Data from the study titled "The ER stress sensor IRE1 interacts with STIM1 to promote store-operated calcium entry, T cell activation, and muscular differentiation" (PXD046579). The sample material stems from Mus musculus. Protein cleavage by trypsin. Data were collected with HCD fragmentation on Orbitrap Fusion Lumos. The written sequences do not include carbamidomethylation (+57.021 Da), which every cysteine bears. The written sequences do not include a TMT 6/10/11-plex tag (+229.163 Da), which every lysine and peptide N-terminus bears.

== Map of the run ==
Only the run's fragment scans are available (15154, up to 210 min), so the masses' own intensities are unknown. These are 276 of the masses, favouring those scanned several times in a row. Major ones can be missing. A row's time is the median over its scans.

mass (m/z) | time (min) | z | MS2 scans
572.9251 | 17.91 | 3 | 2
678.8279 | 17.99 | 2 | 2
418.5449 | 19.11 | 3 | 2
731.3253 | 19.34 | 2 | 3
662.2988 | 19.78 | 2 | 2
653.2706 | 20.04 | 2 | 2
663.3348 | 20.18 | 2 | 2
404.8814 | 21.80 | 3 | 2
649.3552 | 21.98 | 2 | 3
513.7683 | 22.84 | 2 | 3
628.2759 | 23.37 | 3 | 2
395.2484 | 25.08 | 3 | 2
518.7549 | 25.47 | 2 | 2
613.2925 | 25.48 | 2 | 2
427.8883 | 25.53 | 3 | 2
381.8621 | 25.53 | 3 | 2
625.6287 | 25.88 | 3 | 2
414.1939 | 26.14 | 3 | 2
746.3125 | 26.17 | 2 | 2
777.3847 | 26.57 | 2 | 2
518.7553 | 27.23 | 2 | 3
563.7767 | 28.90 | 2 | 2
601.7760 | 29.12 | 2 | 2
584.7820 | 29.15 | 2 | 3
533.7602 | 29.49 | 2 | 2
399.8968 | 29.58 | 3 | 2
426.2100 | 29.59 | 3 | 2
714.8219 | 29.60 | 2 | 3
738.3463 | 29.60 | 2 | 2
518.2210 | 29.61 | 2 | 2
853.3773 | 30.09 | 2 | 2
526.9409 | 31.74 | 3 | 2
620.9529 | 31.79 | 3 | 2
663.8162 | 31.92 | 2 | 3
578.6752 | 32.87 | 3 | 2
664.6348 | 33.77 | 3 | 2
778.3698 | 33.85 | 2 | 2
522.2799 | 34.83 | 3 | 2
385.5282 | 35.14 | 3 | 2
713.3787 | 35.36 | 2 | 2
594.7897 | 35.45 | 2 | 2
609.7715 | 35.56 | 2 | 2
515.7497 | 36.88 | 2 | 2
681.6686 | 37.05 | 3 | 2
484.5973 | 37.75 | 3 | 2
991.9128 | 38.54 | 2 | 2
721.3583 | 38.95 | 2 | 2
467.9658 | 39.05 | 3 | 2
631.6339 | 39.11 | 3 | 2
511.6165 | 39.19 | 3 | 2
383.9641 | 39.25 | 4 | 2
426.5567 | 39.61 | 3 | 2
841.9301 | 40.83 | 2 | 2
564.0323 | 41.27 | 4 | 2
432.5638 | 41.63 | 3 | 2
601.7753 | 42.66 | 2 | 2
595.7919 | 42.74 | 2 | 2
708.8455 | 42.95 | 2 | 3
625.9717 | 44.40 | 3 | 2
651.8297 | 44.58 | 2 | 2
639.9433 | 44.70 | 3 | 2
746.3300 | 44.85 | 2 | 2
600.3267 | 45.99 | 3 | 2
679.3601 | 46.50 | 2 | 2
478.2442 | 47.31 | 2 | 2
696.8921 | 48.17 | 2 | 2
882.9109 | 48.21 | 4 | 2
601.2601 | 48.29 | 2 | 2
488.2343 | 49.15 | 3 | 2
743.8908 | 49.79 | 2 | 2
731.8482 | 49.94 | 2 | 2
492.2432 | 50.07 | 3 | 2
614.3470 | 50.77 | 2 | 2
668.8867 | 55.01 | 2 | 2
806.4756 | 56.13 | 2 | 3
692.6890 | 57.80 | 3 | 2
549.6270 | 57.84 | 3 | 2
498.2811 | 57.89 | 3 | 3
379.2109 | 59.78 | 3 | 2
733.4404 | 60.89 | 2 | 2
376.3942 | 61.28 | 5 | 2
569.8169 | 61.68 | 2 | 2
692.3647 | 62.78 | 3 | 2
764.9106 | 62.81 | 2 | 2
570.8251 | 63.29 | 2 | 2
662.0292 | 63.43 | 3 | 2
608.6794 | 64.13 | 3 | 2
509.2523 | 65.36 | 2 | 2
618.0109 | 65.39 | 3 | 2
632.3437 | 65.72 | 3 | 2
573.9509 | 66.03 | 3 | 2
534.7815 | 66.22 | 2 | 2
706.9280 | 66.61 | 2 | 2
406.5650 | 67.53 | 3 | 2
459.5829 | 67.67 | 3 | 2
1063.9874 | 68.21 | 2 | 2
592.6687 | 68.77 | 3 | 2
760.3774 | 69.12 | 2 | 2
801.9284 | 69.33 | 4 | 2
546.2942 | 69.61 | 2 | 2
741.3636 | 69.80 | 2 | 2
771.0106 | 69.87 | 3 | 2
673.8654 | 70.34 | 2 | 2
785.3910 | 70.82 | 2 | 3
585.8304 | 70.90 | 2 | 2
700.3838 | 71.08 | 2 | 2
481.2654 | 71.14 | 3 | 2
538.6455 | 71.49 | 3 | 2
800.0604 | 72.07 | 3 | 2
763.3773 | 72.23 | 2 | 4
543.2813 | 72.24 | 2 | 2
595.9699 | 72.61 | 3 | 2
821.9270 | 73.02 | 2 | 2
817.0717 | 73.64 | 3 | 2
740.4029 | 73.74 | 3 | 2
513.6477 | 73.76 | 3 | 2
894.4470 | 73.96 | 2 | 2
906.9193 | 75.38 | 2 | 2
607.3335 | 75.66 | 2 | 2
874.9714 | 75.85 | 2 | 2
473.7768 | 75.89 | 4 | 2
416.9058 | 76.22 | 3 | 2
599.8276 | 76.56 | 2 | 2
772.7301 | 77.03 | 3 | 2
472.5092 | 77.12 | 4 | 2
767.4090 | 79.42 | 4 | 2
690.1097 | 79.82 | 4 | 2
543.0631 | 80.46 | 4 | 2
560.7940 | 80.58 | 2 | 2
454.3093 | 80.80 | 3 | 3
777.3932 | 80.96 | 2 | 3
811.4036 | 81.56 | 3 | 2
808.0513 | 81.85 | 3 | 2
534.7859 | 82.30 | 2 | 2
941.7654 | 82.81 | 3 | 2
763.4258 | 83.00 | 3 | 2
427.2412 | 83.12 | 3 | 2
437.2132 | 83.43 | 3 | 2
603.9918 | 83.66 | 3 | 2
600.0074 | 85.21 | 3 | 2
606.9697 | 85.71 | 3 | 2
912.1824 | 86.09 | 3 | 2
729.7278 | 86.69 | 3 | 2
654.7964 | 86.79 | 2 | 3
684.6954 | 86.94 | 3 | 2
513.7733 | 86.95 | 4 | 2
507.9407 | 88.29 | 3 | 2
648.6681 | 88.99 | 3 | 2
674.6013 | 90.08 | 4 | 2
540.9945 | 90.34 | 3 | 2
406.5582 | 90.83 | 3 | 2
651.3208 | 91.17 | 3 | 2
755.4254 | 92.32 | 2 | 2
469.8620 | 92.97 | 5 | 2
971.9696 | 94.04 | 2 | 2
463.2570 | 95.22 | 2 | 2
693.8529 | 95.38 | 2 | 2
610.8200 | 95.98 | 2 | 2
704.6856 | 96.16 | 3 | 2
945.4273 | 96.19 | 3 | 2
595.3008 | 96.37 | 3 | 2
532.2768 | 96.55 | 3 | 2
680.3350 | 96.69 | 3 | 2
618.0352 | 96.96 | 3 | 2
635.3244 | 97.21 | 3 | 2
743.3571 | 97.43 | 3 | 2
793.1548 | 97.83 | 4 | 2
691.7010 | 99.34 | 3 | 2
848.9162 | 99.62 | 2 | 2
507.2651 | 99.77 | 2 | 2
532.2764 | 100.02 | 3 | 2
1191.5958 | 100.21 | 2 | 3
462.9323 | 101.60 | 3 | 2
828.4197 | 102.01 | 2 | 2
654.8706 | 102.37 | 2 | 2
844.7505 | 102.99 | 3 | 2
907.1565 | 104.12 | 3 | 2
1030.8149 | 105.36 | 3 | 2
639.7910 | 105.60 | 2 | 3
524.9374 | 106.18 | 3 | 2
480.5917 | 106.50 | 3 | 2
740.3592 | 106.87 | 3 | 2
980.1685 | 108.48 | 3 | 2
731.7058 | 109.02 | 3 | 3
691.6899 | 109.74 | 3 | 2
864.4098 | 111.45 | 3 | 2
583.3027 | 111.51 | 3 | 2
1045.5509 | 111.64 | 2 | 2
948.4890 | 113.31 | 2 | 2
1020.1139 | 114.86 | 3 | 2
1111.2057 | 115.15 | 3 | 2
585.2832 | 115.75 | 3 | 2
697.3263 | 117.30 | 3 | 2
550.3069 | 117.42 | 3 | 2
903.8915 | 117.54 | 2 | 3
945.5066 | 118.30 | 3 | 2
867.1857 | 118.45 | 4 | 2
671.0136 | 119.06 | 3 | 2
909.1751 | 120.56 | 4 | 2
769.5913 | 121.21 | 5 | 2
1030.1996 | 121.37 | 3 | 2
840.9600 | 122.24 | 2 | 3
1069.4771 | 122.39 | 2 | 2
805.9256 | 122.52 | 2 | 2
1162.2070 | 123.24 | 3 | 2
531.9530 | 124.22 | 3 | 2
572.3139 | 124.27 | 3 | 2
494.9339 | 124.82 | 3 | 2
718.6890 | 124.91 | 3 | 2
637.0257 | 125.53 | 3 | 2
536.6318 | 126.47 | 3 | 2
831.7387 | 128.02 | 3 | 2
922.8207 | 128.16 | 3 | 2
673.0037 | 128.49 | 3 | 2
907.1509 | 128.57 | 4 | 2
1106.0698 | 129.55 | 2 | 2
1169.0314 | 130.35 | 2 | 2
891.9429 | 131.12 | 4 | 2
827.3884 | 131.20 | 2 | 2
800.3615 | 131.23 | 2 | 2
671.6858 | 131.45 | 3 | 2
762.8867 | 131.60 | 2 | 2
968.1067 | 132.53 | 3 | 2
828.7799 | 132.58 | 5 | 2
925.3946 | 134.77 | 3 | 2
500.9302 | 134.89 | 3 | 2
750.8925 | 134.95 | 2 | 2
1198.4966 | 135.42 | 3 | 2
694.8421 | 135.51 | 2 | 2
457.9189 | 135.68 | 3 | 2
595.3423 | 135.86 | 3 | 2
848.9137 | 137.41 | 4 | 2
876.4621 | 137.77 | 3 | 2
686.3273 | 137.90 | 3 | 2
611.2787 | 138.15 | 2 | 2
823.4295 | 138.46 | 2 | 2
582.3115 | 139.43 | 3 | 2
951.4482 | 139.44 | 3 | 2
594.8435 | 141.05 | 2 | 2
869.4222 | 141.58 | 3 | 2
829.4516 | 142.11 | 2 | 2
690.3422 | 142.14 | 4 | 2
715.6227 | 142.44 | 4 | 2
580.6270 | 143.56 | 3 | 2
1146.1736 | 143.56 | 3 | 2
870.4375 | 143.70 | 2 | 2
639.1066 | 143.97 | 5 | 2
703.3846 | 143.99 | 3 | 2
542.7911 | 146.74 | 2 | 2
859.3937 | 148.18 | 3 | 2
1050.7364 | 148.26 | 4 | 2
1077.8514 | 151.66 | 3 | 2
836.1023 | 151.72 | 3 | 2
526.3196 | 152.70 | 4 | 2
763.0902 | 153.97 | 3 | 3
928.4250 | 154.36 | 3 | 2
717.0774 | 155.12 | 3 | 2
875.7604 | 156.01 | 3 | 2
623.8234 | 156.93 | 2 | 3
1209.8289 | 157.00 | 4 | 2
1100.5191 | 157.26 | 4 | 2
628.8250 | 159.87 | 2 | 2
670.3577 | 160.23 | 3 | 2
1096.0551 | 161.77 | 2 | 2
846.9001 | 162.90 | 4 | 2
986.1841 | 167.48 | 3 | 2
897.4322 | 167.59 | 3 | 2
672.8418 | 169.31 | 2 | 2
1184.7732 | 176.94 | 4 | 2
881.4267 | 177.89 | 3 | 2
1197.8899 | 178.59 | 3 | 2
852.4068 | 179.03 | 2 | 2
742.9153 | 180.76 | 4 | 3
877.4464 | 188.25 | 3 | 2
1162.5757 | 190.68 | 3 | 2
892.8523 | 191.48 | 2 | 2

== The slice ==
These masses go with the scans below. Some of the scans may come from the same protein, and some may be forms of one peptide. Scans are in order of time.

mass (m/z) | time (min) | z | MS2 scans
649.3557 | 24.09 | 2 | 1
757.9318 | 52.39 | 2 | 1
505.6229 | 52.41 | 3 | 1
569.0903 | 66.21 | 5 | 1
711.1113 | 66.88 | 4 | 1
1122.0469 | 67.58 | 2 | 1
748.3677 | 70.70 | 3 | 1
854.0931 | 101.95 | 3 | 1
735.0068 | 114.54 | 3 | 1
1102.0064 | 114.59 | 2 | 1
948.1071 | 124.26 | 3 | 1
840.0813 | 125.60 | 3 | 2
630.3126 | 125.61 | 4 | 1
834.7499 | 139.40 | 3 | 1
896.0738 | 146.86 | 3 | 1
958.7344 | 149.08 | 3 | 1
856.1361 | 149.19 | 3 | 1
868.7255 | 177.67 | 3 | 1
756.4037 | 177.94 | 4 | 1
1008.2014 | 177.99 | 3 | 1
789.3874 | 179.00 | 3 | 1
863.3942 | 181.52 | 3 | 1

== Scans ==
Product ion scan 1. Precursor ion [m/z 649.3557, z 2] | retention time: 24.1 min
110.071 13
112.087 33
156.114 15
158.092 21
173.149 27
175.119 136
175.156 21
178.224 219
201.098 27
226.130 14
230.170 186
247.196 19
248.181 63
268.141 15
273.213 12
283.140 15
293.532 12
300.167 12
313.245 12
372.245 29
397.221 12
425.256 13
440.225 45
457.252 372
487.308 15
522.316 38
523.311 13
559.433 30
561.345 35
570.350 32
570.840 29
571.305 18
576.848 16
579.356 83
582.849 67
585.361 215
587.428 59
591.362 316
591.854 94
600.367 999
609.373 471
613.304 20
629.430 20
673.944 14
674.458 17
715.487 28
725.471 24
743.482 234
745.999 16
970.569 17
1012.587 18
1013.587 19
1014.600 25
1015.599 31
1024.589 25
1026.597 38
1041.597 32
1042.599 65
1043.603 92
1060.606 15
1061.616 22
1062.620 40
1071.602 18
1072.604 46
Putative peptide: KSS(+79.97)PGQR
Conf.: 0.55
Next best: something else (confidence 0.45)
Source protein: Protein phosphatase 1 regulatory subunit 35 (Ppp1r35, Q9D8C8), if the peptide is right
Fragment assignments: 112.087 (immonium R-NH3), 158.092 (y1-NH3), 175.119 (y1), 230.170 (intact tag), 283.140 (int(PGQ)), 440.225 (y4-NH3), 457.252 (y4), 559.433 (a1), 587.428 (b1), 600.367 (prec-H3PO4++), 613.304 (y6-H3PO4), 674.458 (b2), 743.482 (b3-H3PO4)

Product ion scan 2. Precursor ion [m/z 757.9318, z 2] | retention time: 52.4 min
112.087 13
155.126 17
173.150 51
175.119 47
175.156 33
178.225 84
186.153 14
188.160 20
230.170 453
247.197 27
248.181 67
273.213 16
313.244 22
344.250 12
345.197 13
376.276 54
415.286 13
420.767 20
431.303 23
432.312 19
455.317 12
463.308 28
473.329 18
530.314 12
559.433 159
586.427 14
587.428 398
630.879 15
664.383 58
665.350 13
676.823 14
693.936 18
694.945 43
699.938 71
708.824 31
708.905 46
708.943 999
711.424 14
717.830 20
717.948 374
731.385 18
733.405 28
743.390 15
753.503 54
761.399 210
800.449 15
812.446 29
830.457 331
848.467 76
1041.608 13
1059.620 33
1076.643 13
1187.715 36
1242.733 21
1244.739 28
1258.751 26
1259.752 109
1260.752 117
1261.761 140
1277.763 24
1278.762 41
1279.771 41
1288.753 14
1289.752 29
Putative peptide: KPS(+79.97)GGSSK
Conf.: 0.99
Source protein: General transcription factor IIF subunit 1 (Gtf2f1, Q3THK3)
Fragment assignments: 230.170 (intact tag), 376.276 (y1), 463.308 (y2), 559.433 (a1), 587.428 (b1), 664.383 (y5), 708.943 (prec-H3PO4++), 733.405 (y6-H3PO4), 753.503 (b3-H3PO4), 830.457 (y7-H3PO4), 1041.608 (b7-H3PO4)

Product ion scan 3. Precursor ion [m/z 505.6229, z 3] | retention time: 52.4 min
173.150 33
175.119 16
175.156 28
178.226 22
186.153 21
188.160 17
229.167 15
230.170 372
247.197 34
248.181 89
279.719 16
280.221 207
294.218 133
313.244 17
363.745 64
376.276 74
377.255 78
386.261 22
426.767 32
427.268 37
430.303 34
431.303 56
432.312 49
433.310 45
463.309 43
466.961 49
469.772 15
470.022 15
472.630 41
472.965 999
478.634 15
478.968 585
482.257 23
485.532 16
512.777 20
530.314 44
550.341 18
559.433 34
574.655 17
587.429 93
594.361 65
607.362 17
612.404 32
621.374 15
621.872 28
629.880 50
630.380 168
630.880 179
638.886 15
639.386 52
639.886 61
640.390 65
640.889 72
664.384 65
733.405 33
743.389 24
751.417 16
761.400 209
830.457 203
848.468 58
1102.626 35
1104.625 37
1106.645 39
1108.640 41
The same neutral mass as scan 2, in a different charge state and at about the same time. Shared peaks include that scan's b1, y1, y2 and y5.
Putative peptide: KPS(+79.97)GGSSK
Conf.: 0.99
Source protein: General transcription factor IIF subunit 1 (Gtf2f1, Q3THK3)
Fragment assignments: 230.170 (intact tag), 294.218 (b1++), 376.276 (y1), 377.255 (b3-H3PO4++), 463.309 (y2), 472.965 (prec-H3PO4+++), 550.341 (y3), 559.433 (a1), 587.429 (b1), 607.362 (y4), 664.384 (y5), 733.405 (y6-H3PO4), 830.457 (y7-H3PO4)

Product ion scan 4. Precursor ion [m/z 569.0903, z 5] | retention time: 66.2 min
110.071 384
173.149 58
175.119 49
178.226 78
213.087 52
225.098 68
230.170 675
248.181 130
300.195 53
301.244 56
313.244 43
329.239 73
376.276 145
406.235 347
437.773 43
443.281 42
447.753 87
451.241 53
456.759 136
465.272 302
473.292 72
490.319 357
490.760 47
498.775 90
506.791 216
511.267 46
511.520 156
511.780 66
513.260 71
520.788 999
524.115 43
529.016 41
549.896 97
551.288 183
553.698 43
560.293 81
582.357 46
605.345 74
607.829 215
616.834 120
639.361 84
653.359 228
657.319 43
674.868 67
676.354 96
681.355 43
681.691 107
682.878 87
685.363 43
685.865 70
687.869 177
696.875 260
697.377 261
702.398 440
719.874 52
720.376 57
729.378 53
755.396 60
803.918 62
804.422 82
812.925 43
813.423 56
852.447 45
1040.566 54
Putative peptide: VGGRPDTQPPASHLCRT(+79.97)PDNK
Conf.: 0.50
Next best: VGGRPDTQPPAS(+79.97)HLCRTPDNK (confidence 0.50)
The peaks do not settle the modification site.
Source protein: DNA helicase B (Helb, Q6NVF4)
Fragment assignments for the leading candidate: 110.071 (immonium H), 213.087 (int(PD)), 225.098 (int(SH)), 230.170 (intact tag), 300.195 (b4++), 301.244 (a1), 329.239 (b1), 376.276 (y1), 406.235 (b6++), 443.281 (b3), 447.753 (b7-H2O++), 456.759 (b7++), 473.292 (y2-NH3), 490.319 (y2), 511.780 (b8-H2O++), 520.788 (b8++), 551.288 (y7-H3PO4++), 582.357 (b4-NH3), 605.345 (y3), 607.829 (y8-H3PO4++), 653.359 (b11++), 676.354 (y9-H3PO4++), 687.869 (b12-H2O++), 696.875 (b12++), 697.377 (b12++ 13C), 702.398 (y4), 719.874 (y10-H3PO4++), 720.376 (y10-H3PO4++ 13C), 755.396 (y11-H3PO4++), 803.918 (y12-H3PO4++), 804.422 (y12-H3PO4++ 13C), 852.447 (y13-H3PO4++), 1040.566 (b8)

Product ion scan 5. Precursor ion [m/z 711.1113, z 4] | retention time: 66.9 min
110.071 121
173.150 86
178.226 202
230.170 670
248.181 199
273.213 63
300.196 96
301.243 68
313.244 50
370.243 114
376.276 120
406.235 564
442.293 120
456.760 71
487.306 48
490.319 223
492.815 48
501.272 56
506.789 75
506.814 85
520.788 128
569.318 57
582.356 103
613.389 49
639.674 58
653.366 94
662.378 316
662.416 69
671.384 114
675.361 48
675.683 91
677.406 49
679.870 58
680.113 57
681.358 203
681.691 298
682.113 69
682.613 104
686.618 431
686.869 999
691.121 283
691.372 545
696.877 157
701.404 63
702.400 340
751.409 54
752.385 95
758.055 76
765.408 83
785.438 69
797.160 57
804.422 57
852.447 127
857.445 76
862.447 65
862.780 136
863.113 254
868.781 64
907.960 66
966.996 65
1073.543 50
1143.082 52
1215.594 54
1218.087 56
Putative peptide: VGGRPDTQPPASHLCRT(+79.97)PDNK
Conf.: 0.99
Source protein: DNA helicase B (Helb, Q6NVF4)
Fragment assignments: 110.071 (immonium H), 230.170 (intact tag), 300.196 (b4++), 301.243 (a1), 376.276 (y1), 406.235 (b6++), 456.760 (b7++), 490.319 (y2), 520.788 (b8++), 569.318 (b9++), 582.356 (b4-NH3), 653.366 (b11++), 686.618 (prec-H3PO4++++), 686.869 (prec-H3PO4++++ 13C), 696.877 (b12++), 702.400 (y4), 765.408 (b13++), 785.438 (y5-H3PO4), 852.447 (y13-H3PO4++), 966.996 (y15-H3PO4++)

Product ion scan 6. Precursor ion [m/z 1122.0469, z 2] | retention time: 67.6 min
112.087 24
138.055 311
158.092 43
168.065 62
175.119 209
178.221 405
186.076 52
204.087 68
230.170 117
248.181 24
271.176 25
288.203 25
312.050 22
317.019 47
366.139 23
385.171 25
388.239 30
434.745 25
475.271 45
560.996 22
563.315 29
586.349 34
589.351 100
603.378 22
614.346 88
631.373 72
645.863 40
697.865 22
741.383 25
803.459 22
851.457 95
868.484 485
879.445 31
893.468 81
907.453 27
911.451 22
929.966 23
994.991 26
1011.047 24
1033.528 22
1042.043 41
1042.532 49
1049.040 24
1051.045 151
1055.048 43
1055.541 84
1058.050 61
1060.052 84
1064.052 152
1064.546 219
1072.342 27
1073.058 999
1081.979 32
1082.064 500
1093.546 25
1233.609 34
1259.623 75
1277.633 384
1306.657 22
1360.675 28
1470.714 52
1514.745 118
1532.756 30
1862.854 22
Putative peptide: GTSRPGT(+79.97)PSAEAASTSSTLR
Conf.: 0.99
Source protein: General transcription factor IIF subunit 1 (Gtf2f1, Q3THK3)
Fragment assignments: 112.087 (immonium R-NH3), 158.092 (y1-NH3), 175.119 (y1), 230.170 (intact tag), 271.176 (y2-NH3), 288.203 (y2), 385.171 (int(PSAE)), 388.239 (b2), 475.271 (b3), 563.315 (y5), 603.378 (a4), 614.346 (b4-NH3), 631.373 (b4), 697.865 (b13-H3PO4++), 741.383 (b14-H3PO4++), 868.484 (b7-H3PO4), 879.445 (y18-H3PO4++), 893.468 (y9), 929.966 (y19-H3PO4++), 1073.058 (prec-H3PO4++), 1093.546 (y11), 1259.623 (y13-H2O), 1277.633 (y13), 1360.675 (y14-H3PO4), 1514.745 (y16-H3PO4)

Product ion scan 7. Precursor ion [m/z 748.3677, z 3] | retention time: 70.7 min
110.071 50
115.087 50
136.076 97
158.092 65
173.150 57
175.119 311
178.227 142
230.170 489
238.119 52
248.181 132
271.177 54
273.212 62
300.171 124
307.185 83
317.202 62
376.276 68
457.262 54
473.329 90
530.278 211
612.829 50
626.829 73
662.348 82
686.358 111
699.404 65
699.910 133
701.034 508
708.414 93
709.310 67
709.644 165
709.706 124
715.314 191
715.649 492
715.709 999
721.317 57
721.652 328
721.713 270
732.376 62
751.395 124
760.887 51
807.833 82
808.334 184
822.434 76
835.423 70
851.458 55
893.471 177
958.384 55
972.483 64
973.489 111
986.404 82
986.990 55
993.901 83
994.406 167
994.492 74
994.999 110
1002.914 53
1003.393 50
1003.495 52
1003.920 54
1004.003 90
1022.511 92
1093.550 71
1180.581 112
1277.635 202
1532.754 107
The same neutral mass as scan 6, at another charge, but 3 min later. A modification may sit on another residue here, which would move the fragments between the two sites. The peaks in common include that scan's y1, y9, y11 and y13.
Putative peptide: GTS(+79.97)RPGTPSAEAASTSSTLR
Conf.: 0.65
Next best: GT(+79.97)SRPGTPSAEAASTSSTLR (confidence 0.30)
The peaks do not settle the modification site.
Source protein: General transcription factor IIF subunit 1 (Gtf2f1, Q3THK3)
Fragment assignments for the leading candidate: 158.092 (y1-NH3), 175.119 (y1), 230.170 (intact tag), 271.177 (y2-NH3), 307.185 (b4-H3PO4++), 457.262 (b3-H3PO4), 626.829 (b11-H3PO4++), 662.348 (b12-H3PO4++), 715.709 (prec-H3PO4+++), 751.395 (y7), 822.434 (y8), 835.423 (b16-H3PO4++), 893.471 (y9), 1022.511 (y10), 1093.550 (y11), 1180.581 (y12), 1277.635 (y13), 1532.754 (y16)

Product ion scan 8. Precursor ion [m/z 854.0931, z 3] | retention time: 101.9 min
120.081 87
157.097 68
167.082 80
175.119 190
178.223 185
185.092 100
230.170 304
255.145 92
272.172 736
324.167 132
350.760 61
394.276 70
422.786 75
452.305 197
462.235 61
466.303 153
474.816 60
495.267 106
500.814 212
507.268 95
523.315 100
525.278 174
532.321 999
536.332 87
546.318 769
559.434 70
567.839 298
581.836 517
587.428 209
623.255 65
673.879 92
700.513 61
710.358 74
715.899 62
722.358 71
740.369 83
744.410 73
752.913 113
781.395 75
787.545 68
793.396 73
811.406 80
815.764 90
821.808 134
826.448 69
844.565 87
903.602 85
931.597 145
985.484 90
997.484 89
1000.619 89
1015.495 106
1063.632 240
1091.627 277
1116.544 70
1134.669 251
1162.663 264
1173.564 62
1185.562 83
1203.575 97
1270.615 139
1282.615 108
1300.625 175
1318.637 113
Putative peptide: KLSGSCAPSTGFASQPSS(+79.97)PR
Conf.: 0.95
Source protein: DNA helicase B (Helb, Q6NVF4)
Fragment assignments: 120.081 (immonium F), 157.097 (int(PS-CO)), 167.082 (int(PS-H2O)), 175.119 (y1), 185.092 (int(PS)), 230.170 (intact tag), 255.145 (y2-NH3), 272.172 (y2), 350.760 (b2++), 394.276 (b3++), 422.786 (b4++), 466.303 (b5++), 525.278 (y5-H3PO4), 546.318 (b6++), 559.434 (a1), 581.836 (b7++), 587.428 (b1), 623.255 (y5), 673.879 (b9++), 700.513 (b2), 740.369 (y7-H3PO4), 752.913 (b11++), 787.545 (b3), 811.406 (y8-H3PO4), 826.448 (b12++), 844.565 (b4), 903.602 (a5), 931.597 (b5), 1015.495 (y10-H3PO4), 1063.632 (a6), 1091.627 (b6), 1116.544 (y11-H3PO4), 1134.669 (a7), 1162.663 (b7), 1203.575 (y12-H3PO4), 1300.625 (y13-H3PO4)

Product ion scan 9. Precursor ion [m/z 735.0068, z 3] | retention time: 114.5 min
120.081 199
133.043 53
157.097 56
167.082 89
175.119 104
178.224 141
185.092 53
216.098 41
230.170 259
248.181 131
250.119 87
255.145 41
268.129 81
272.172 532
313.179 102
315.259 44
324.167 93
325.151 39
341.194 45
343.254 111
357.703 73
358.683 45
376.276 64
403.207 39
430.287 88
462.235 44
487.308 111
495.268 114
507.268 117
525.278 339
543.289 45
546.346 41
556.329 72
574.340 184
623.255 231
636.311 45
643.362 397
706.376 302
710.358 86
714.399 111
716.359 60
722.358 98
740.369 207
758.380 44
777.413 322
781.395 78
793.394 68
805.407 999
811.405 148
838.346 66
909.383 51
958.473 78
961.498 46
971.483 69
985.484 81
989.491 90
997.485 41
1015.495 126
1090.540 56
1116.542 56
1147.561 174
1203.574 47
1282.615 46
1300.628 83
Against scan 8, this peptide measures about 357.26 Da lighter. The peaks in common include scan 8's y1, y2 and y5. Moved by the same mass: that scan's b2 to 343.254 (b1 here), b3 to 430.287 (b2 here), b4 to 487.308 (b3 here), b5 to 574.340 (b4 here), b7 to 805.407 (b6 here).
Putative peptide: LSGSCAPSTGFASQPSS(+79.97)PR
Conf.: 0.98
Source protein: DNA helicase B (Helb, Q6NVF4)
Fragment assignments: 120.081 (immonium F), 133.043 (immonium C(cam)), 157.097 (int(PS-CO)), 167.082 (int(PS-H2O)), 175.119 (y1), 185.092 (int(PS)), 216.098 (int(SQ)), 230.170 (intact tag), 255.145 (y2-NH3), 272.172 (y2), 315.259 (a1), 341.194 (y3-H3PO4), 343.254 (b1), 430.287 (b2), 487.308 (b3), 525.278 (y5-H3PO4), 546.346 (a4), 556.329 (b4-H2O), 574.340 (b4), 623.255 (y5), 716.359 (b5-H2O), 740.369 (y7-H3PO4), 777.413 (a6), 805.407 (b6), 811.405 (y8-H3PO4), 838.346 (y7), 909.383 (y8), 958.473 (y9-H3PO4), 961.498 (a8), 971.483 (b8-H2O), 989.491 (b8), 1015.495 (y10-H3PO4), 1090.540 (b9), 1116.542 (y11-H3PO4), 1147.561 (b10), 1203.574 (y12-H3PO4), 1300.628 (y13-H3PO4)

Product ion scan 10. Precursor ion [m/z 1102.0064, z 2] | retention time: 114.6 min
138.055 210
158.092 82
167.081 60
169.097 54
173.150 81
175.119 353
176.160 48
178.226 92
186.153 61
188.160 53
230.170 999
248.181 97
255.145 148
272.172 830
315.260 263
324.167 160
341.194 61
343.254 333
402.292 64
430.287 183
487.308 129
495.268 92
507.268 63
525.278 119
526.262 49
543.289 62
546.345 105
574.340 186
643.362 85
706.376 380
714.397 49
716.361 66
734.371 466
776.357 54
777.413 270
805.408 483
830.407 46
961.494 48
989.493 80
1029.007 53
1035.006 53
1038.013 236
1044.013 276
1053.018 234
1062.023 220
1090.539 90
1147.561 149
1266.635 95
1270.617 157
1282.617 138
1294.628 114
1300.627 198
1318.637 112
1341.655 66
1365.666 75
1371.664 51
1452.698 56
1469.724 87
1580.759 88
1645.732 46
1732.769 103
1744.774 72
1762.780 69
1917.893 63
The same neutral mass as scan 9, at another charge and at about the same time. The peaks in common include that scan's b3, b4, b6, b8, b9, b10, y1 and y2.
Putative peptide: LSGSCAPSTGFASQPSS(+79.97)PR
Conf.: 0.95
Source protein: DNA helicase B (Helb, Q6NVF4)
Fragment assignments: 158.092 (y1-NH3), 169.097 (int(AP)), 175.119 (y1), 230.170 (intact tag), 255.145 (y2-NH3), 272.172 (y2), 315.260 (a1), 341.194 (y3-H3PO4), 343.254 (b1), 402.292 (a2), 430.287 (b2), 487.308 (b3), 525.278 (y5-H3PO4), 546.345 (a4), 574.340 (b4), 706.376 (a5), 716.361 (b5-H2O), 734.371 (b5), 777.413 (a6), 805.408 (b6), 961.494 (a8), 989.493 (b8), 1053.018 (prec-H3PO4++), 1090.539 (b9), 1147.561 (b10), 1266.635 (a11), 1294.628 (b11), 1300.627 (y13-H3PO4), 1365.666 (b12), 1371.664 (y14-H3PO4), 1452.698 (b13), 1580.759 (b14), 1762.780 (y18-H3PO4)

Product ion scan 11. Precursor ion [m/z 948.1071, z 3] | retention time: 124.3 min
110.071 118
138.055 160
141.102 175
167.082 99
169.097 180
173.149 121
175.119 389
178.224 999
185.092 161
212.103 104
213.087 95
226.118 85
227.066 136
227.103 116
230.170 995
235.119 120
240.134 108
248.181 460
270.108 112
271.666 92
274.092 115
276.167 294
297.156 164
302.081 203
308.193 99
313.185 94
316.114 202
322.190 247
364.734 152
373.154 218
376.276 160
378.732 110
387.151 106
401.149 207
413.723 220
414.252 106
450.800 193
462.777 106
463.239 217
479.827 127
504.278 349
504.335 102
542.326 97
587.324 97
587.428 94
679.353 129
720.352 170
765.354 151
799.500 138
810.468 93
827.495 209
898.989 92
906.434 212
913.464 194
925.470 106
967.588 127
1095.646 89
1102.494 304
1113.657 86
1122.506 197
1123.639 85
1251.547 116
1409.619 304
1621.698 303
Putative peptide: RSS(+79.97)TLAPAQPDGTESEWTDVETR
Conf.: 0.65
Next best: RS(+79.97)STLAPAQPDGTESEWTDVETR (confidence 0.30)
The peaks do not settle the modification site.
Source protein: Kinesin-like protein KIF23 (Kif23, E9Q5G3)
Fragment assignments for the leading candidate: 175.119 (y1), 230.170 (intact tag), 240.134 (int(APA)), 270.108 (int(PDG)), 271.666 (b3-H3PO4++), 276.167 (y2), 297.156 (int(PAQ)), 322.190 (b4-H3PO4++), 378.732 (b5-H3PO4++), 414.252 (b6-H3PO4++), 462.777 (b7-H3PO4++), 463.239 (b6++), 504.278 (y4), 542.326 (b3-H3PO4), 720.352 (y6), 827.495 (b6-H3PO4), 906.434 (y7), 925.470 (b6), 1122.506 (y9), 1123.639 (b9-H3PO4), 1251.547 (y10), 1409.619 (y12), 1621.698 (y14)

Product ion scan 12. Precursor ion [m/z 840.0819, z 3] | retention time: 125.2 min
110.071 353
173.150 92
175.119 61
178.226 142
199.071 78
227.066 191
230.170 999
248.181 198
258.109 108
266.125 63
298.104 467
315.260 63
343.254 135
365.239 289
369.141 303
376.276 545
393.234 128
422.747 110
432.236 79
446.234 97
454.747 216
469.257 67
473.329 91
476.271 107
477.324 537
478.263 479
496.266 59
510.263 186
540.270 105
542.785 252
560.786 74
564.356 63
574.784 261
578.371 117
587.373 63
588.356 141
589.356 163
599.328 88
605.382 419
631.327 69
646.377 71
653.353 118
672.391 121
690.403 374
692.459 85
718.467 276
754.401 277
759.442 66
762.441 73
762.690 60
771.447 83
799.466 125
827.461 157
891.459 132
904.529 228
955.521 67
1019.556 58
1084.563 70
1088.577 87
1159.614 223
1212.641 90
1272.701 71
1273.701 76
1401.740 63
Putative peptide: YM(+15.99)LTHQELAS(+79.97)DGEIQTK
Conf.: 0.99
Source protein: Kinesin-like protein KIF23 (Kif23, E9Q5G3)
Fragment assignments: 110.071 (immonium H), 230.170 (intact tag), 258.109 (int(QE)), 266.125 (int(HQ)), 365.239 (a1), 376.276 (y1), 393.234 (b1), 446.234 (b5++), 476.271 (b2-CH4SO), 477.324 (y2), 510.263 (b6++), 540.270 (b2), 574.784 (b7++), 587.373 (y3-H2O), 588.356 (y3-NH3), 589.356 (b3-CH4SO), 605.382 (y3), 631.327 (b8++), 653.353 (b3), 690.403 (b4-CH4SO), 718.467 (y4), 754.401 (b4), 827.461 (b5-CH4SO), 891.459 (b5), 904.529 (y6), 955.521 (b6-CH4SO), 1019.556 (y7), 1084.563 (b7-CH4SO), 1088.577 (y8-H3PO4), 1159.614 (y9-H3PO4), 1272.701 (y10-H3PO4), 1273.701 (y10-H3PO4 13C), 1401.740 (y11-H3PO4)

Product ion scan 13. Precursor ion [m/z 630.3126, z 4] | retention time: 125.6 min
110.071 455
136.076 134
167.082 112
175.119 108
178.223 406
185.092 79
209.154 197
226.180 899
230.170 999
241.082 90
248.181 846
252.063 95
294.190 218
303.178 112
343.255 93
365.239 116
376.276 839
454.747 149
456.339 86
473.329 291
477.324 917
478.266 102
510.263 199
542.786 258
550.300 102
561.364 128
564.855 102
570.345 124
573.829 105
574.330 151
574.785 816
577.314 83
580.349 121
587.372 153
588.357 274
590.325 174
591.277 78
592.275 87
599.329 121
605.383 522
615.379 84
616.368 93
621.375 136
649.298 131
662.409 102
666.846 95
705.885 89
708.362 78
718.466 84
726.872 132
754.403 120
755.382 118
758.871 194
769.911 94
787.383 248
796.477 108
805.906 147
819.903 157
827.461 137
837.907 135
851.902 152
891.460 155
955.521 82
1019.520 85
The same neutral mass as scan 12, in a different charge state and at about the same time. Recurring here: that scan's b4, b5, b6++, b7++, y1, y2, y3 and y4.
Putative peptide: YM(+15.99)LTHQELAS(+79.97)DGEIQTK
Conf.: 0.99
Source protein: Kinesin-like protein KIF23 (Kif23, E9Q5G3)
Fragment assignments: 110.071 (immonium H), 136.076 (immonium Y), 230.170 (intact tag), 294.190 (y3-H2O++), 365.239 (a1), 376.276 (y1), 477.324 (y2), 510.263 (b6++), 574.785 (b7++), 587.372 (y3-H2O), 588.357 (y3-NH3), 605.383 (y3), 666.846 (b9++), 718.466 (y4), 754.403 (b4), 758.871 (b11-H3PO4++), 787.383 (b12-H3PO4++), 827.461 (b5-CH4SO), 851.902 (b13-H3PO4++), 891.460 (b5), 955.521 (b6-CH4SO), 1019.520 (b6)

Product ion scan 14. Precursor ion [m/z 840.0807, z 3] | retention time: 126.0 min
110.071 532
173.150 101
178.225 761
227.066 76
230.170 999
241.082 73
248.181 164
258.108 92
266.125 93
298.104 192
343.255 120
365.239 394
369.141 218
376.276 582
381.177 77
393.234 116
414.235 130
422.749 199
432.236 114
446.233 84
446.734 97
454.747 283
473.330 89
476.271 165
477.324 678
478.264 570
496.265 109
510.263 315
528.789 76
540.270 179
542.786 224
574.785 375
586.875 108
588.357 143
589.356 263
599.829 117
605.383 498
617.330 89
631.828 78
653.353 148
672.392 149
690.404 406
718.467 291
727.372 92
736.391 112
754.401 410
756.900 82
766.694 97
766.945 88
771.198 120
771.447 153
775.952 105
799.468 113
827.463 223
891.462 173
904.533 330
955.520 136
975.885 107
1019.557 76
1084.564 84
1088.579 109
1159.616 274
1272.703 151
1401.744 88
The same neutral mass as scan 13, at another charge and at about the same time. Shared peaks include that scan's b4, b5, b6++, b7++, y1, y2, y3 and y4.
Putative peptide: YM(+15.99)LTHQELAS(+79.97)DGEIQTK
Conf.: 0.99
Source protein: Kinesin-like protein KIF23 (Kif23, E9Q5G3)
Fragment assignments: 110.071 (immonium H), 230.170 (intact tag), 258.108 (int(QE)), 266.125 (int(HQ)), 365.239 (a1), 376.276 (y1), 393.234 (b1), 446.233 (b5++), 476.271 (b2-CH4SO), 477.324 (y2), 510.263 (b6++), 540.270 (b2), 574.785 (b7++), 588.357 (y3-NH3), 589.356 (b3-CH4SO), 605.383 (y3), 653.353 (b3), 690.404 (b4-CH4SO), 718.467 (y4), 736.391 (b4-H2O), 754.401 (b4), 827.463 (b5-CH4SO), 891.462 (b5), 904.533 (y6), 955.520 (b6-CH4SO), 1019.557 (y7), 1084.564 (b7-CH4SO), 1088.579 (y8-H3PO4), 1159.616 (y9-H3PO4), 1272.703 (y10-H3PO4), 1401.744 (y11-H3PO4)

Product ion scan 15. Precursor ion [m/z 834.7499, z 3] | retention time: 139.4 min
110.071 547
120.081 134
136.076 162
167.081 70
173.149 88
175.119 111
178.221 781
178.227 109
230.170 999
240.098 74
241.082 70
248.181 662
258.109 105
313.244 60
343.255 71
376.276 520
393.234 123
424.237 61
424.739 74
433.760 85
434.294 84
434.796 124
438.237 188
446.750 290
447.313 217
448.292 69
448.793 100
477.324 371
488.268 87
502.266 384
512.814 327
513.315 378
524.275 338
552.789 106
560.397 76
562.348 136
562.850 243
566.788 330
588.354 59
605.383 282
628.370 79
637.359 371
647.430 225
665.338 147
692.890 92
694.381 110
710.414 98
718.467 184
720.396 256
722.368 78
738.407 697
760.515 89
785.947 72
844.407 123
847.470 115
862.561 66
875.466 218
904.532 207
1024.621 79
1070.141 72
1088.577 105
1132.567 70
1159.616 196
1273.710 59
Relative to scan 14, this peptide measures about 15.99 Da lighter. The peaks in common include that scan's b1, y1, y2, y3, y4 and y6. Moved by the same mass, divided by the ion's charge: scan 14's b2 to 524.275, b3 to 637.359, b4 to 738.407, b5 to 875.466, b5++ to 438.237.
Putative peptide: YMLTHQELAS(+79.97)DGEIQTK
Conf.: 0.99
Source protein: Kinesin-like protein KIF23 (Kif23, E9Q5G3)
Fragment assignments: 110.071 (immonium H), 136.076 (immonium Y), 230.170 (intact tag), 240.098 (int(QE-H2O)), 258.109 (int(QE)), 376.276 (y1), 393.234 (b1), 438.237 (b5++), 477.324 (y2), 502.266 (b6++), 524.275 (b2), 566.788 (b7++), 588.354 (y3-NH3), 605.383 (y3), 637.359 (b3), 710.414 (a4), 718.467 (y4), 720.396 (b4-H2O), 738.407 (b4), 847.470 (a5), 875.466 (b5), 904.532 (y6), 1088.577 (y8-H3PO4), 1132.567 (b7), 1159.616 (y9-H3PO4)

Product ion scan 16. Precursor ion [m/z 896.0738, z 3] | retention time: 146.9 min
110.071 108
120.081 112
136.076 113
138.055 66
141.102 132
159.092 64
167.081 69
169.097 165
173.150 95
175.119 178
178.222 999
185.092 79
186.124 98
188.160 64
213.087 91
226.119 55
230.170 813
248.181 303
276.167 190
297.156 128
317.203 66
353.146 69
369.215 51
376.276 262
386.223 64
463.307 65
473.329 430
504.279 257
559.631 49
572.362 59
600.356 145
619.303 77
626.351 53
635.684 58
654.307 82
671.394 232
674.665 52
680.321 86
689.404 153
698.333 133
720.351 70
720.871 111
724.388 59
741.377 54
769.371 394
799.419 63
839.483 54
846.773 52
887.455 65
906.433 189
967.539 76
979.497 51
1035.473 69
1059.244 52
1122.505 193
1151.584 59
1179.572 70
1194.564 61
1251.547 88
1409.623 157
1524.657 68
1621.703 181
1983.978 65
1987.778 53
Putative peptide: SS(+79.97)TLAPAQPDGTESEWTDVETR
Conf.: 0.90
Next best: SST(+79.97)LAPAQPDGTESEWTDVETR (confidence 0.05)
The peaks do not settle the modification site.
Source protein: Kinesin-like protein KIF23 (Kif23, E9Q5G3)
Fragment assignments for the leading candidate: 159.092 (immonium W), 175.119 (y1), 230.170 (intact tag), 276.167 (y2), 297.156 (int(PAQ)), 317.203 (b1), 386.223 (b2-H3PO4), 504.279 (y4), 600.356 (b4-H3PO4), 619.303 (y5), 671.394 (b5-H3PO4), 680.321 (b4-H2O), 698.333 (b4), 720.351 (y6), 741.377 (a5), 769.371 (b5), 839.483 (b7-H3PO4), 906.433 (y7), 967.539 (b8-H3PO4), 1035.473 (y8), 1122.505 (y9), 1251.547 (y10), 1409.623 (y12), 1524.657 (y13), 1621.703 (y14)

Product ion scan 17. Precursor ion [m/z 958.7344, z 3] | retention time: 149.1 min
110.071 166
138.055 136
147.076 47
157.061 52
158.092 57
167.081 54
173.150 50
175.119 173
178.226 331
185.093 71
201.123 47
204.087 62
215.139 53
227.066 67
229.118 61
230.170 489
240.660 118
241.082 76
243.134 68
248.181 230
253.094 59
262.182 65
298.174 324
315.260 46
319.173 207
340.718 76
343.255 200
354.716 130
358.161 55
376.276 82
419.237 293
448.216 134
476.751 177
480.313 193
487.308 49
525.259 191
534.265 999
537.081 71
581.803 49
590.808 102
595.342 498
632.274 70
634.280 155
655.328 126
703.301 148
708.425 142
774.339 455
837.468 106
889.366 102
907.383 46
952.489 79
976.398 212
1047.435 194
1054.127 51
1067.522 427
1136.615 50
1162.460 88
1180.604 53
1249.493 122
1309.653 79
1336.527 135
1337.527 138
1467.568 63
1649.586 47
Putative peptide: IHDLEDDLEMSSDASDAS(+79.97)GEEGSR
Conf.: 0.99
Source protein: General transcription factor IIF subunit 1 (Gtf2f1, Q3THK3)
Fragment assignments: 110.071 (immonium H), 158.092 (y1-NH3), 175.119 (y1), 201.123 (int(DL-CO)), 215.139 (int(LE-CO)), 229.118 (int(DL)), 230.170 (intact tag), 240.660 (b2++), 243.134 (int(LE)), 253.094 (int(HD)), 298.174 (b3++), 315.260 (a1), 319.173 (y3), 343.255 (b1), 354.716 (b4++), 358.161 (int(DLE)), 419.237 (b5++), 448.216 (y4), 476.751 (b6++), 480.313 (b2), 525.259 (b7-H2O++), 534.265 (b7++), 581.803 (b8-H2O++), 590.808 (b8++), 595.342 (b3), 634.280 (y6), 655.328 (b9++), 703.301 (y7-H3PO4), 708.425 (b4), 774.339 (y8-H3PO4), 837.468 (b5), 889.366 (y9-H3PO4), 952.489 (b6), 976.398 (y10-H3PO4), 1047.435 (y11-H3PO4), 1067.522 (b7), 1162.460 (y12-H3PO4), 1180.604 (b8), 1249.493 (y13-H3PO4), 1309.653 (b9), 1336.527 (y14-H3PO4), 1337.527 (y14-H3PO4 13C), 1467.568 (y15-H3PO4)

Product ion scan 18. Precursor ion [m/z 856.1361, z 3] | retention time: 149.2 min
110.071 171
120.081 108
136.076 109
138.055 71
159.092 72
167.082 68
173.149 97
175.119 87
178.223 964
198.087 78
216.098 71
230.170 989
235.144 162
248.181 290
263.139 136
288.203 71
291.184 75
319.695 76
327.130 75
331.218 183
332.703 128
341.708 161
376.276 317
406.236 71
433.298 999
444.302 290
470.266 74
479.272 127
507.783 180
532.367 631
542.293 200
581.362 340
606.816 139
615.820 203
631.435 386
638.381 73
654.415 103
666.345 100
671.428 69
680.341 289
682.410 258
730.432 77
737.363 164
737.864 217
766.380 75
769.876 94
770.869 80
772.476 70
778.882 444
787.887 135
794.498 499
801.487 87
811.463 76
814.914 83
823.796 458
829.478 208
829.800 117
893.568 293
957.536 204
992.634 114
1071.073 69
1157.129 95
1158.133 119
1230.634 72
Putative peptide: TIHTFQGSEENTVVYVVGK
Conf.: 0.99
Source protein: DNA helicase B (Helb, Q6NVF4)
Fragment assignments: 110.071 (immonium H), 120.081 (immonium F), 136.076 (immonium Y), 198.087 (int(NT-H2O)), 216.098 (int(NT)), 230.170 (intact tag), 235.144 (int(VY-CO)), 263.139 (int(VY)), 291.184 (b3++), 331.218 (b1), 332.703 (b4-H2O++), 341.708 (b4++), 376.276 (y1), 406.236 (b5-H2O++), 433.298 (y2), 444.302 (b2), 470.266 (b6-H2O++), 479.272 (b6++), 507.783 (b7++), 532.367 (y3), 542.293 (b8-H2O++), 581.362 (b3), 606.816 (b9-H2O++), 615.820 (b9++), 631.435 (y4), 654.415 (a4), 680.341 (b10++), 682.410 (b4), 737.363 (b11++), 737.864 (b11++ 13C), 778.882 (b12-H2O++), 787.887 (b12++), 794.498 (y5), 801.487 (a5), 811.463 (b5-H2O), 829.478 (b5), 893.568 (y6), 957.536 (b6), 992.634 (y7), 1230.634 (b9)

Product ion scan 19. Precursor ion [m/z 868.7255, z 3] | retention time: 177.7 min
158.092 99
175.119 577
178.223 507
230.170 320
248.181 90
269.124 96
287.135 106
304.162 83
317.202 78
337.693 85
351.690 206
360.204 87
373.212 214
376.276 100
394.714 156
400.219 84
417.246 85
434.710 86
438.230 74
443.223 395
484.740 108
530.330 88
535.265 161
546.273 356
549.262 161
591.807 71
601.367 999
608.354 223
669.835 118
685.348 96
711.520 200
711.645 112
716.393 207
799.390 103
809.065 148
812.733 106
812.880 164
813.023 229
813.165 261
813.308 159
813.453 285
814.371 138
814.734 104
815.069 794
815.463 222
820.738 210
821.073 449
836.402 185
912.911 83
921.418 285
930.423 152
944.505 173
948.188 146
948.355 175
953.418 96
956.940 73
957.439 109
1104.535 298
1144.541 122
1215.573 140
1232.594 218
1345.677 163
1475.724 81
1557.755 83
Putative peptide: SNDRNS(+79.97)M(+15.99)EIQCEVDALLER
Conf.: 0.99
Source protein: Kinesin-like protein KIF23 (Kif23, E9Q5G3)
Fragment assignments: 158.092 (y1-NH3), 175.119 (y1), 230.170 (intact tag), 287.135 (y2-NH3), 304.162 (y2), 317.202 (b1), 351.690 (b4++), 400.219 (y3-NH3), 417.246 (y3), 443.223 (b6-H3PO4++), 530.330 (y4), 546.273 (b3), 601.367 (y5), 685.348 (b4-NH3), 716.393 (y6), 799.390 (b5-NH3), 815.463 (y7), 944.505 (y8), 953.418 (b14-H3PO4++), 1104.535 (y9), 1215.573 (y10-NH3), 1232.594 (y10), 1345.677 (y11), 1557.755 (y13-CH4SO)

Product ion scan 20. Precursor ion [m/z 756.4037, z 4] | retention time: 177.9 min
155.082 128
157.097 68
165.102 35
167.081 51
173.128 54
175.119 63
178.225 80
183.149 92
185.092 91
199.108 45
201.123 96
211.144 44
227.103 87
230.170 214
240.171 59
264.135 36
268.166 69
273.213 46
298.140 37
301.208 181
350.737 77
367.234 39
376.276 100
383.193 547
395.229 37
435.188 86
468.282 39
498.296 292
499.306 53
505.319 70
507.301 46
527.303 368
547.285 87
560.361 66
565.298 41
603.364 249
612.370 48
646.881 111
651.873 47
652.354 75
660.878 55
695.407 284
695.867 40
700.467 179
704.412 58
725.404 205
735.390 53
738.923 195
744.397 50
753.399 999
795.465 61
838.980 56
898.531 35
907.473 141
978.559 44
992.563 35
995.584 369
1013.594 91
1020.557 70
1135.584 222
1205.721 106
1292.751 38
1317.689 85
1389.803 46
Putative peptide: APEPEPGLDLSLSPSPLPES(+79.97)PKAR
Conf.: 0.99
Source protein: Protein phosphatase 1 regulatory subunit 35 (Ppp1r35, Q9D8C8)
Fragment assignments: 155.082 (int(PG)), 157.097 (int(SP-CO)), 167.081 (int(SP-H2O)), 173.128 (int(LS-CO)), 175.119 (y1), 183.149 (int(PL-CO)), 185.092 (int(SP)), 199.108 (int(PE-CO)), 201.123 (int(LS)), 211.144 (int(PL)), 227.103 (int(PE)), 230.170 (intact tag), 268.166 (int(PGL)), 273.213 (a1), 301.208 (b1), 350.737 (y4++), 383.193 (int(PGLD)), 395.229 (int(PSPL)), 498.296 (y7-H3PO4++), 499.306 (a3), 527.303 (b3), 547.285 (y7++), 603.364 (y9-H3PO4++), 646.881 (y10-H3PO4++), 652.354 (y9++), 695.407 (y11-H3PO4++), 695.867 (y10++), 700.467 (y4), 725.404 (a5), 735.390 (b5-H2O), 738.923 (y12-H3PO4++), 744.397 (y11++), 753.399 (b5), 795.465 (y13-H3PO4++), 838.980 (y14-H3PO4++), 898.531 (y6-H3PO4), 907.473 (b7), 992.563 (a8), 995.584 (y7-H3PO4), 1020.557 (b8), 1135.584 (b9), 1205.721 (y9-H3PO4), 1292.751 (y10-H3PO4), 1317.689 (b11-H2O), 1389.803 (y11-H3PO4)

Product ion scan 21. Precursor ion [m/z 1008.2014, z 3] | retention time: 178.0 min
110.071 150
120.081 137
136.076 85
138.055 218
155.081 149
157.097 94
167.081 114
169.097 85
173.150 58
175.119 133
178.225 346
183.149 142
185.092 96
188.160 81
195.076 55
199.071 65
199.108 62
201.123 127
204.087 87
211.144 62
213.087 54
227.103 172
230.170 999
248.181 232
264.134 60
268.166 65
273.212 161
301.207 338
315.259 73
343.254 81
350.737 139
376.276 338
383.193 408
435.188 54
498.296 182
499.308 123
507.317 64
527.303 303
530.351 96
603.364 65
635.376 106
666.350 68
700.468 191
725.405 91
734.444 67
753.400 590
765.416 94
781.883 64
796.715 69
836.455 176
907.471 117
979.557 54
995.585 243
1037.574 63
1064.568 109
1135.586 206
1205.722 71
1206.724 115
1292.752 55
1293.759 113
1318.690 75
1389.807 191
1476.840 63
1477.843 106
The same neutral mass as scan 20, at another charge and at about the same time. The peaks in common include that scan's b1, b3, b5, b7, b9, y1, y4 and y4++.
Putative peptide: APEPEPGLDLSLSPSPLPES(+79.97)PKAR
Conf.: 0.99
Source protein: Protein phosphatase 1 regulatory subunit 35 (Ppp1r35, Q9D8C8)
Fragment assignments: 175.119 (y1), 230.170 (intact tag), 268.166 (int(PGL)), 273.212 (a1), 301.207 (b1), 350.737 (y4++), 383.193 (int(PGLD)), 498.296 (y7-H3PO4++), 499.308 (a3), 527.303 (b3), 603.364 (y9-H3PO4++), 700.468 (y4), 725.405 (a5), 753.400 (b5), 907.471 (b7), 995.585 (y7-H3PO4), 1135.586 (b9), 1205.722 (y9-H3PO4), 1292.752 (y10-H3PO4), 1389.807 (y11-H3PO4), 1476.840 (y12-H3PO4), 1477.843 (y12-H3PO4 13C)

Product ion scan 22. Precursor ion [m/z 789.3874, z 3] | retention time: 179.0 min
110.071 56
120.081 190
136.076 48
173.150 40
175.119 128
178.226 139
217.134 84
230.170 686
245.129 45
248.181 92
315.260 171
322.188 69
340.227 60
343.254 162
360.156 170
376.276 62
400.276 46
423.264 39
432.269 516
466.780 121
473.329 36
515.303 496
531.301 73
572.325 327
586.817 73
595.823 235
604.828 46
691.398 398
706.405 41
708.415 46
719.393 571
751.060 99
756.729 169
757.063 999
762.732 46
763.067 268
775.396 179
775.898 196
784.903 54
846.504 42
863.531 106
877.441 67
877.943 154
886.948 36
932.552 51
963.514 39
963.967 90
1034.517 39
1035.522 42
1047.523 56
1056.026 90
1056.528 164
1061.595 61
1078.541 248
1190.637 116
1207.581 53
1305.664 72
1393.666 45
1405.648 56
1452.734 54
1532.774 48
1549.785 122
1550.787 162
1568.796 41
Putative peptide: IGDGFPFDEES(+79.97)PSKFR
Conf.: 0.99
Source protein: DNA helicase B (Helb, Q6NVF4)
Fragment assignments: 120.081 (immonium F), 175.119 (y1), 217.134 (int(FP-CO)), 230.170 (intact tag), 245.129 (int(FP)), 315.260 (a1), 322.188 (y2), 340.227 (y3++), 343.254 (b1), 360.156 (int(PFD)), 400.276 (b2), 423.264 (y5-H2O++), 432.269 (y5++), 466.780 (y6-H3PO4++), 515.303 (b3), 531.301 (y7-H3PO4++), 572.325 (b4), 595.823 (y8-H3PO4++), 691.398 (a5), 719.393 (b5), 756.729 (prec-H3PO4+++), 775.396 (y11-H3PO4++), 775.898 (y11-H3PO4++ 13C), 846.504 (y5-NH3), 863.531 (y5), 877.441 (y13-H3PO4++), 932.552 (y6-H3PO4), 963.514 (b7), 1061.595 (y7-H3PO4), 1078.541 (b8), 1190.637 (y8-H3PO4), 1207.581 (b9), 1305.664 (y9-H3PO4), 1405.648 (b11-H3PO4), 1452.734 (y10-H3PO4), 1549.785 (y11-H3PO4), 1550.787 (y11-H3PO4 13C)

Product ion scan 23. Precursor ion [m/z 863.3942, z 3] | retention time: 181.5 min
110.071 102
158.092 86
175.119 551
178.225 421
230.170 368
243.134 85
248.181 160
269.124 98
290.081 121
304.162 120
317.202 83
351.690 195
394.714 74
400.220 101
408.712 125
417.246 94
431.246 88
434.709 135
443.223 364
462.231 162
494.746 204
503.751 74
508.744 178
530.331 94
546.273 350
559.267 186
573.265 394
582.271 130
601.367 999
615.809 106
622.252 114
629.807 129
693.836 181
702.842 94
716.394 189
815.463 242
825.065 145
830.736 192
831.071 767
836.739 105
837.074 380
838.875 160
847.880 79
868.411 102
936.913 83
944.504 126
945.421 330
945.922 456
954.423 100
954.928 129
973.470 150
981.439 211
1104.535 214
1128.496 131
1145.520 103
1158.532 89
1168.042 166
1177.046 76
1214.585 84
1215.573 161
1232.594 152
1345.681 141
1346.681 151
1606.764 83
Compared with scan 19, the neutral mass is about 15.99 Da lighter. Shared peaks include scan 19's y4, y5, y6, y7, y8, y9, y10 and y11.
Putative peptide: SNDRNS(+79.97)MEIQCEVDALLER
Conf.: 0.99
Source protein: Kinesin-like protein KIF23 (Kif23, E9Q5G3)
Fragment assignments: 158.092 (y1-NH3), 175.119 (y1), 230.170 (intact tag), 243.134 (int(EI)), 290.081 (int(CE)), 304.162 (y2), 317.202 (b1), 351.690 (b4++), 400.220 (y3-NH3), 408.712 (b5++), 417.246 (y3), 431.246 (b2), 443.223 (b6-H3PO4++), 508.744 (b7-H3PO4++), 530.331 (y4), 546.273 (b3), 573.265 (b8-H3PO4++), 601.367 (y5), 622.252 (b8++), 629.807 (b9-H3PO4++), 693.836 (b10-H3PO4++), 716.394 (y6), 815.463 (y7), 830.736 (prec-H3PO4+++), 944.504 (y8), 945.421 (b14-H3PO4++), 945.922 (b14-H3PO4++ 13C), 1104.535 (y9), 1145.520 (b8-H3PO4), 1214.585 (y10-H2O), 1215.573 (y10-NH3), 1232.594 (y10), 1345.681 (y11), 1346.681 (y11 13C)

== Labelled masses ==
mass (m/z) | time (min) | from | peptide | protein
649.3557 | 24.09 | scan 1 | KSS(+79.97)PGQR (uncertain) | Ppp1r35, if the peptide is right
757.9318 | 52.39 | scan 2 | KPS(+79.97)GGSSK | Gtf2f1
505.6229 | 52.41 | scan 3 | KPS(+79.97)GGSSK | Gtf2f1
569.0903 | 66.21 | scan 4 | VGGRPDTQPPASHLCRT(+79.97)PDNK (site uncertain) | Helb
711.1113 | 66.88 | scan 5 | VGGRPDTQPPASHLCRT(+79.97)PDNK | Helb
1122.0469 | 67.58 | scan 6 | GTSRPGT(+79.97)PSAEAASTSSTLR | Gtf2f1
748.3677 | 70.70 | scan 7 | GTS(+79.97)RPGTPSAEAASTSSTLR (site uncertain) | Gtf2f1
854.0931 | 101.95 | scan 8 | KLSGSCAPSTGFASQPSS(+79.97)PR | Helb
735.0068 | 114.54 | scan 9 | LSGSCAPSTGFASQPSS(+79.97)PR | Helb
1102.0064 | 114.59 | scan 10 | LSGSCAPSTGFASQPSS(+79.97)PR | Helb
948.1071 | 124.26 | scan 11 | RSS(+79.97)TLAPAQPDGTESEWTDVETR (site uncertain) | Kif23
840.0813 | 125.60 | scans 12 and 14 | YM(+15.99)LTHQELAS(+79.97)DGEIQTK | Kif23
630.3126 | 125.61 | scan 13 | YM(+15.99)LTHQELAS(+79.97)DGEIQTK | Kif23
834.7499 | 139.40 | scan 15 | YMLTHQELAS(+79.97)DGEIQTK | Kif23
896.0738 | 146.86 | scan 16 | SS(+79.97)TLAPAQPDGTESEWTDVETR (site uncertain) | Kif23
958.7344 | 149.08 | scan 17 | IHDLEDDLEMSSDASDAS(+79.97)GEEGSR | Gtf2f1
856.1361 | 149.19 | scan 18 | TIHTFQGSEENTVVYVVGK | Helb
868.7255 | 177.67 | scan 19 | SNDRNS(+79.97)M(+15.99)EIQCEVDALLER | Kif23
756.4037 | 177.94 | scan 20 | APEPEPGLDLSLSPSPLPES(+79.97)PKAR | Ppp1r35
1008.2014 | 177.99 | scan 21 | APEPEPGLDLSLSPSPLPES(+79.97)PKAR | Ppp1r35
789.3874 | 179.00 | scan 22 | IGDGFPFDEES(+79.97)PSKFR | Helb
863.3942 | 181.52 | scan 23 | SNDRNS(+79.97)MEIQCEVDALLER | Kif23

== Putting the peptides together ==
- Scans 2, 3, 6, 7 and 17: 3 peptides of General transcription factor IIF subunit 1 (Gtf2f1, Q3THK3). These scans cover residues 207-230 and 375-402 of its 508 residues.
- Scans 4, 5, 8, 9, 10, 18 and 22: 5 peptides of DNA helicase B (Helb, Q6NVF4). These scans cover residues 860-878, 929-969 and 1005-1020 of its 1074 residues.
- Scans 11, 12, 13, 14, 15, 16, 19 and 23: 4 peptides of Kinesin-like protein KIF23 (Kif23, E9Q5G3). These scans cover residues 155-173, 851-867 and 903-925 of its 953 residues.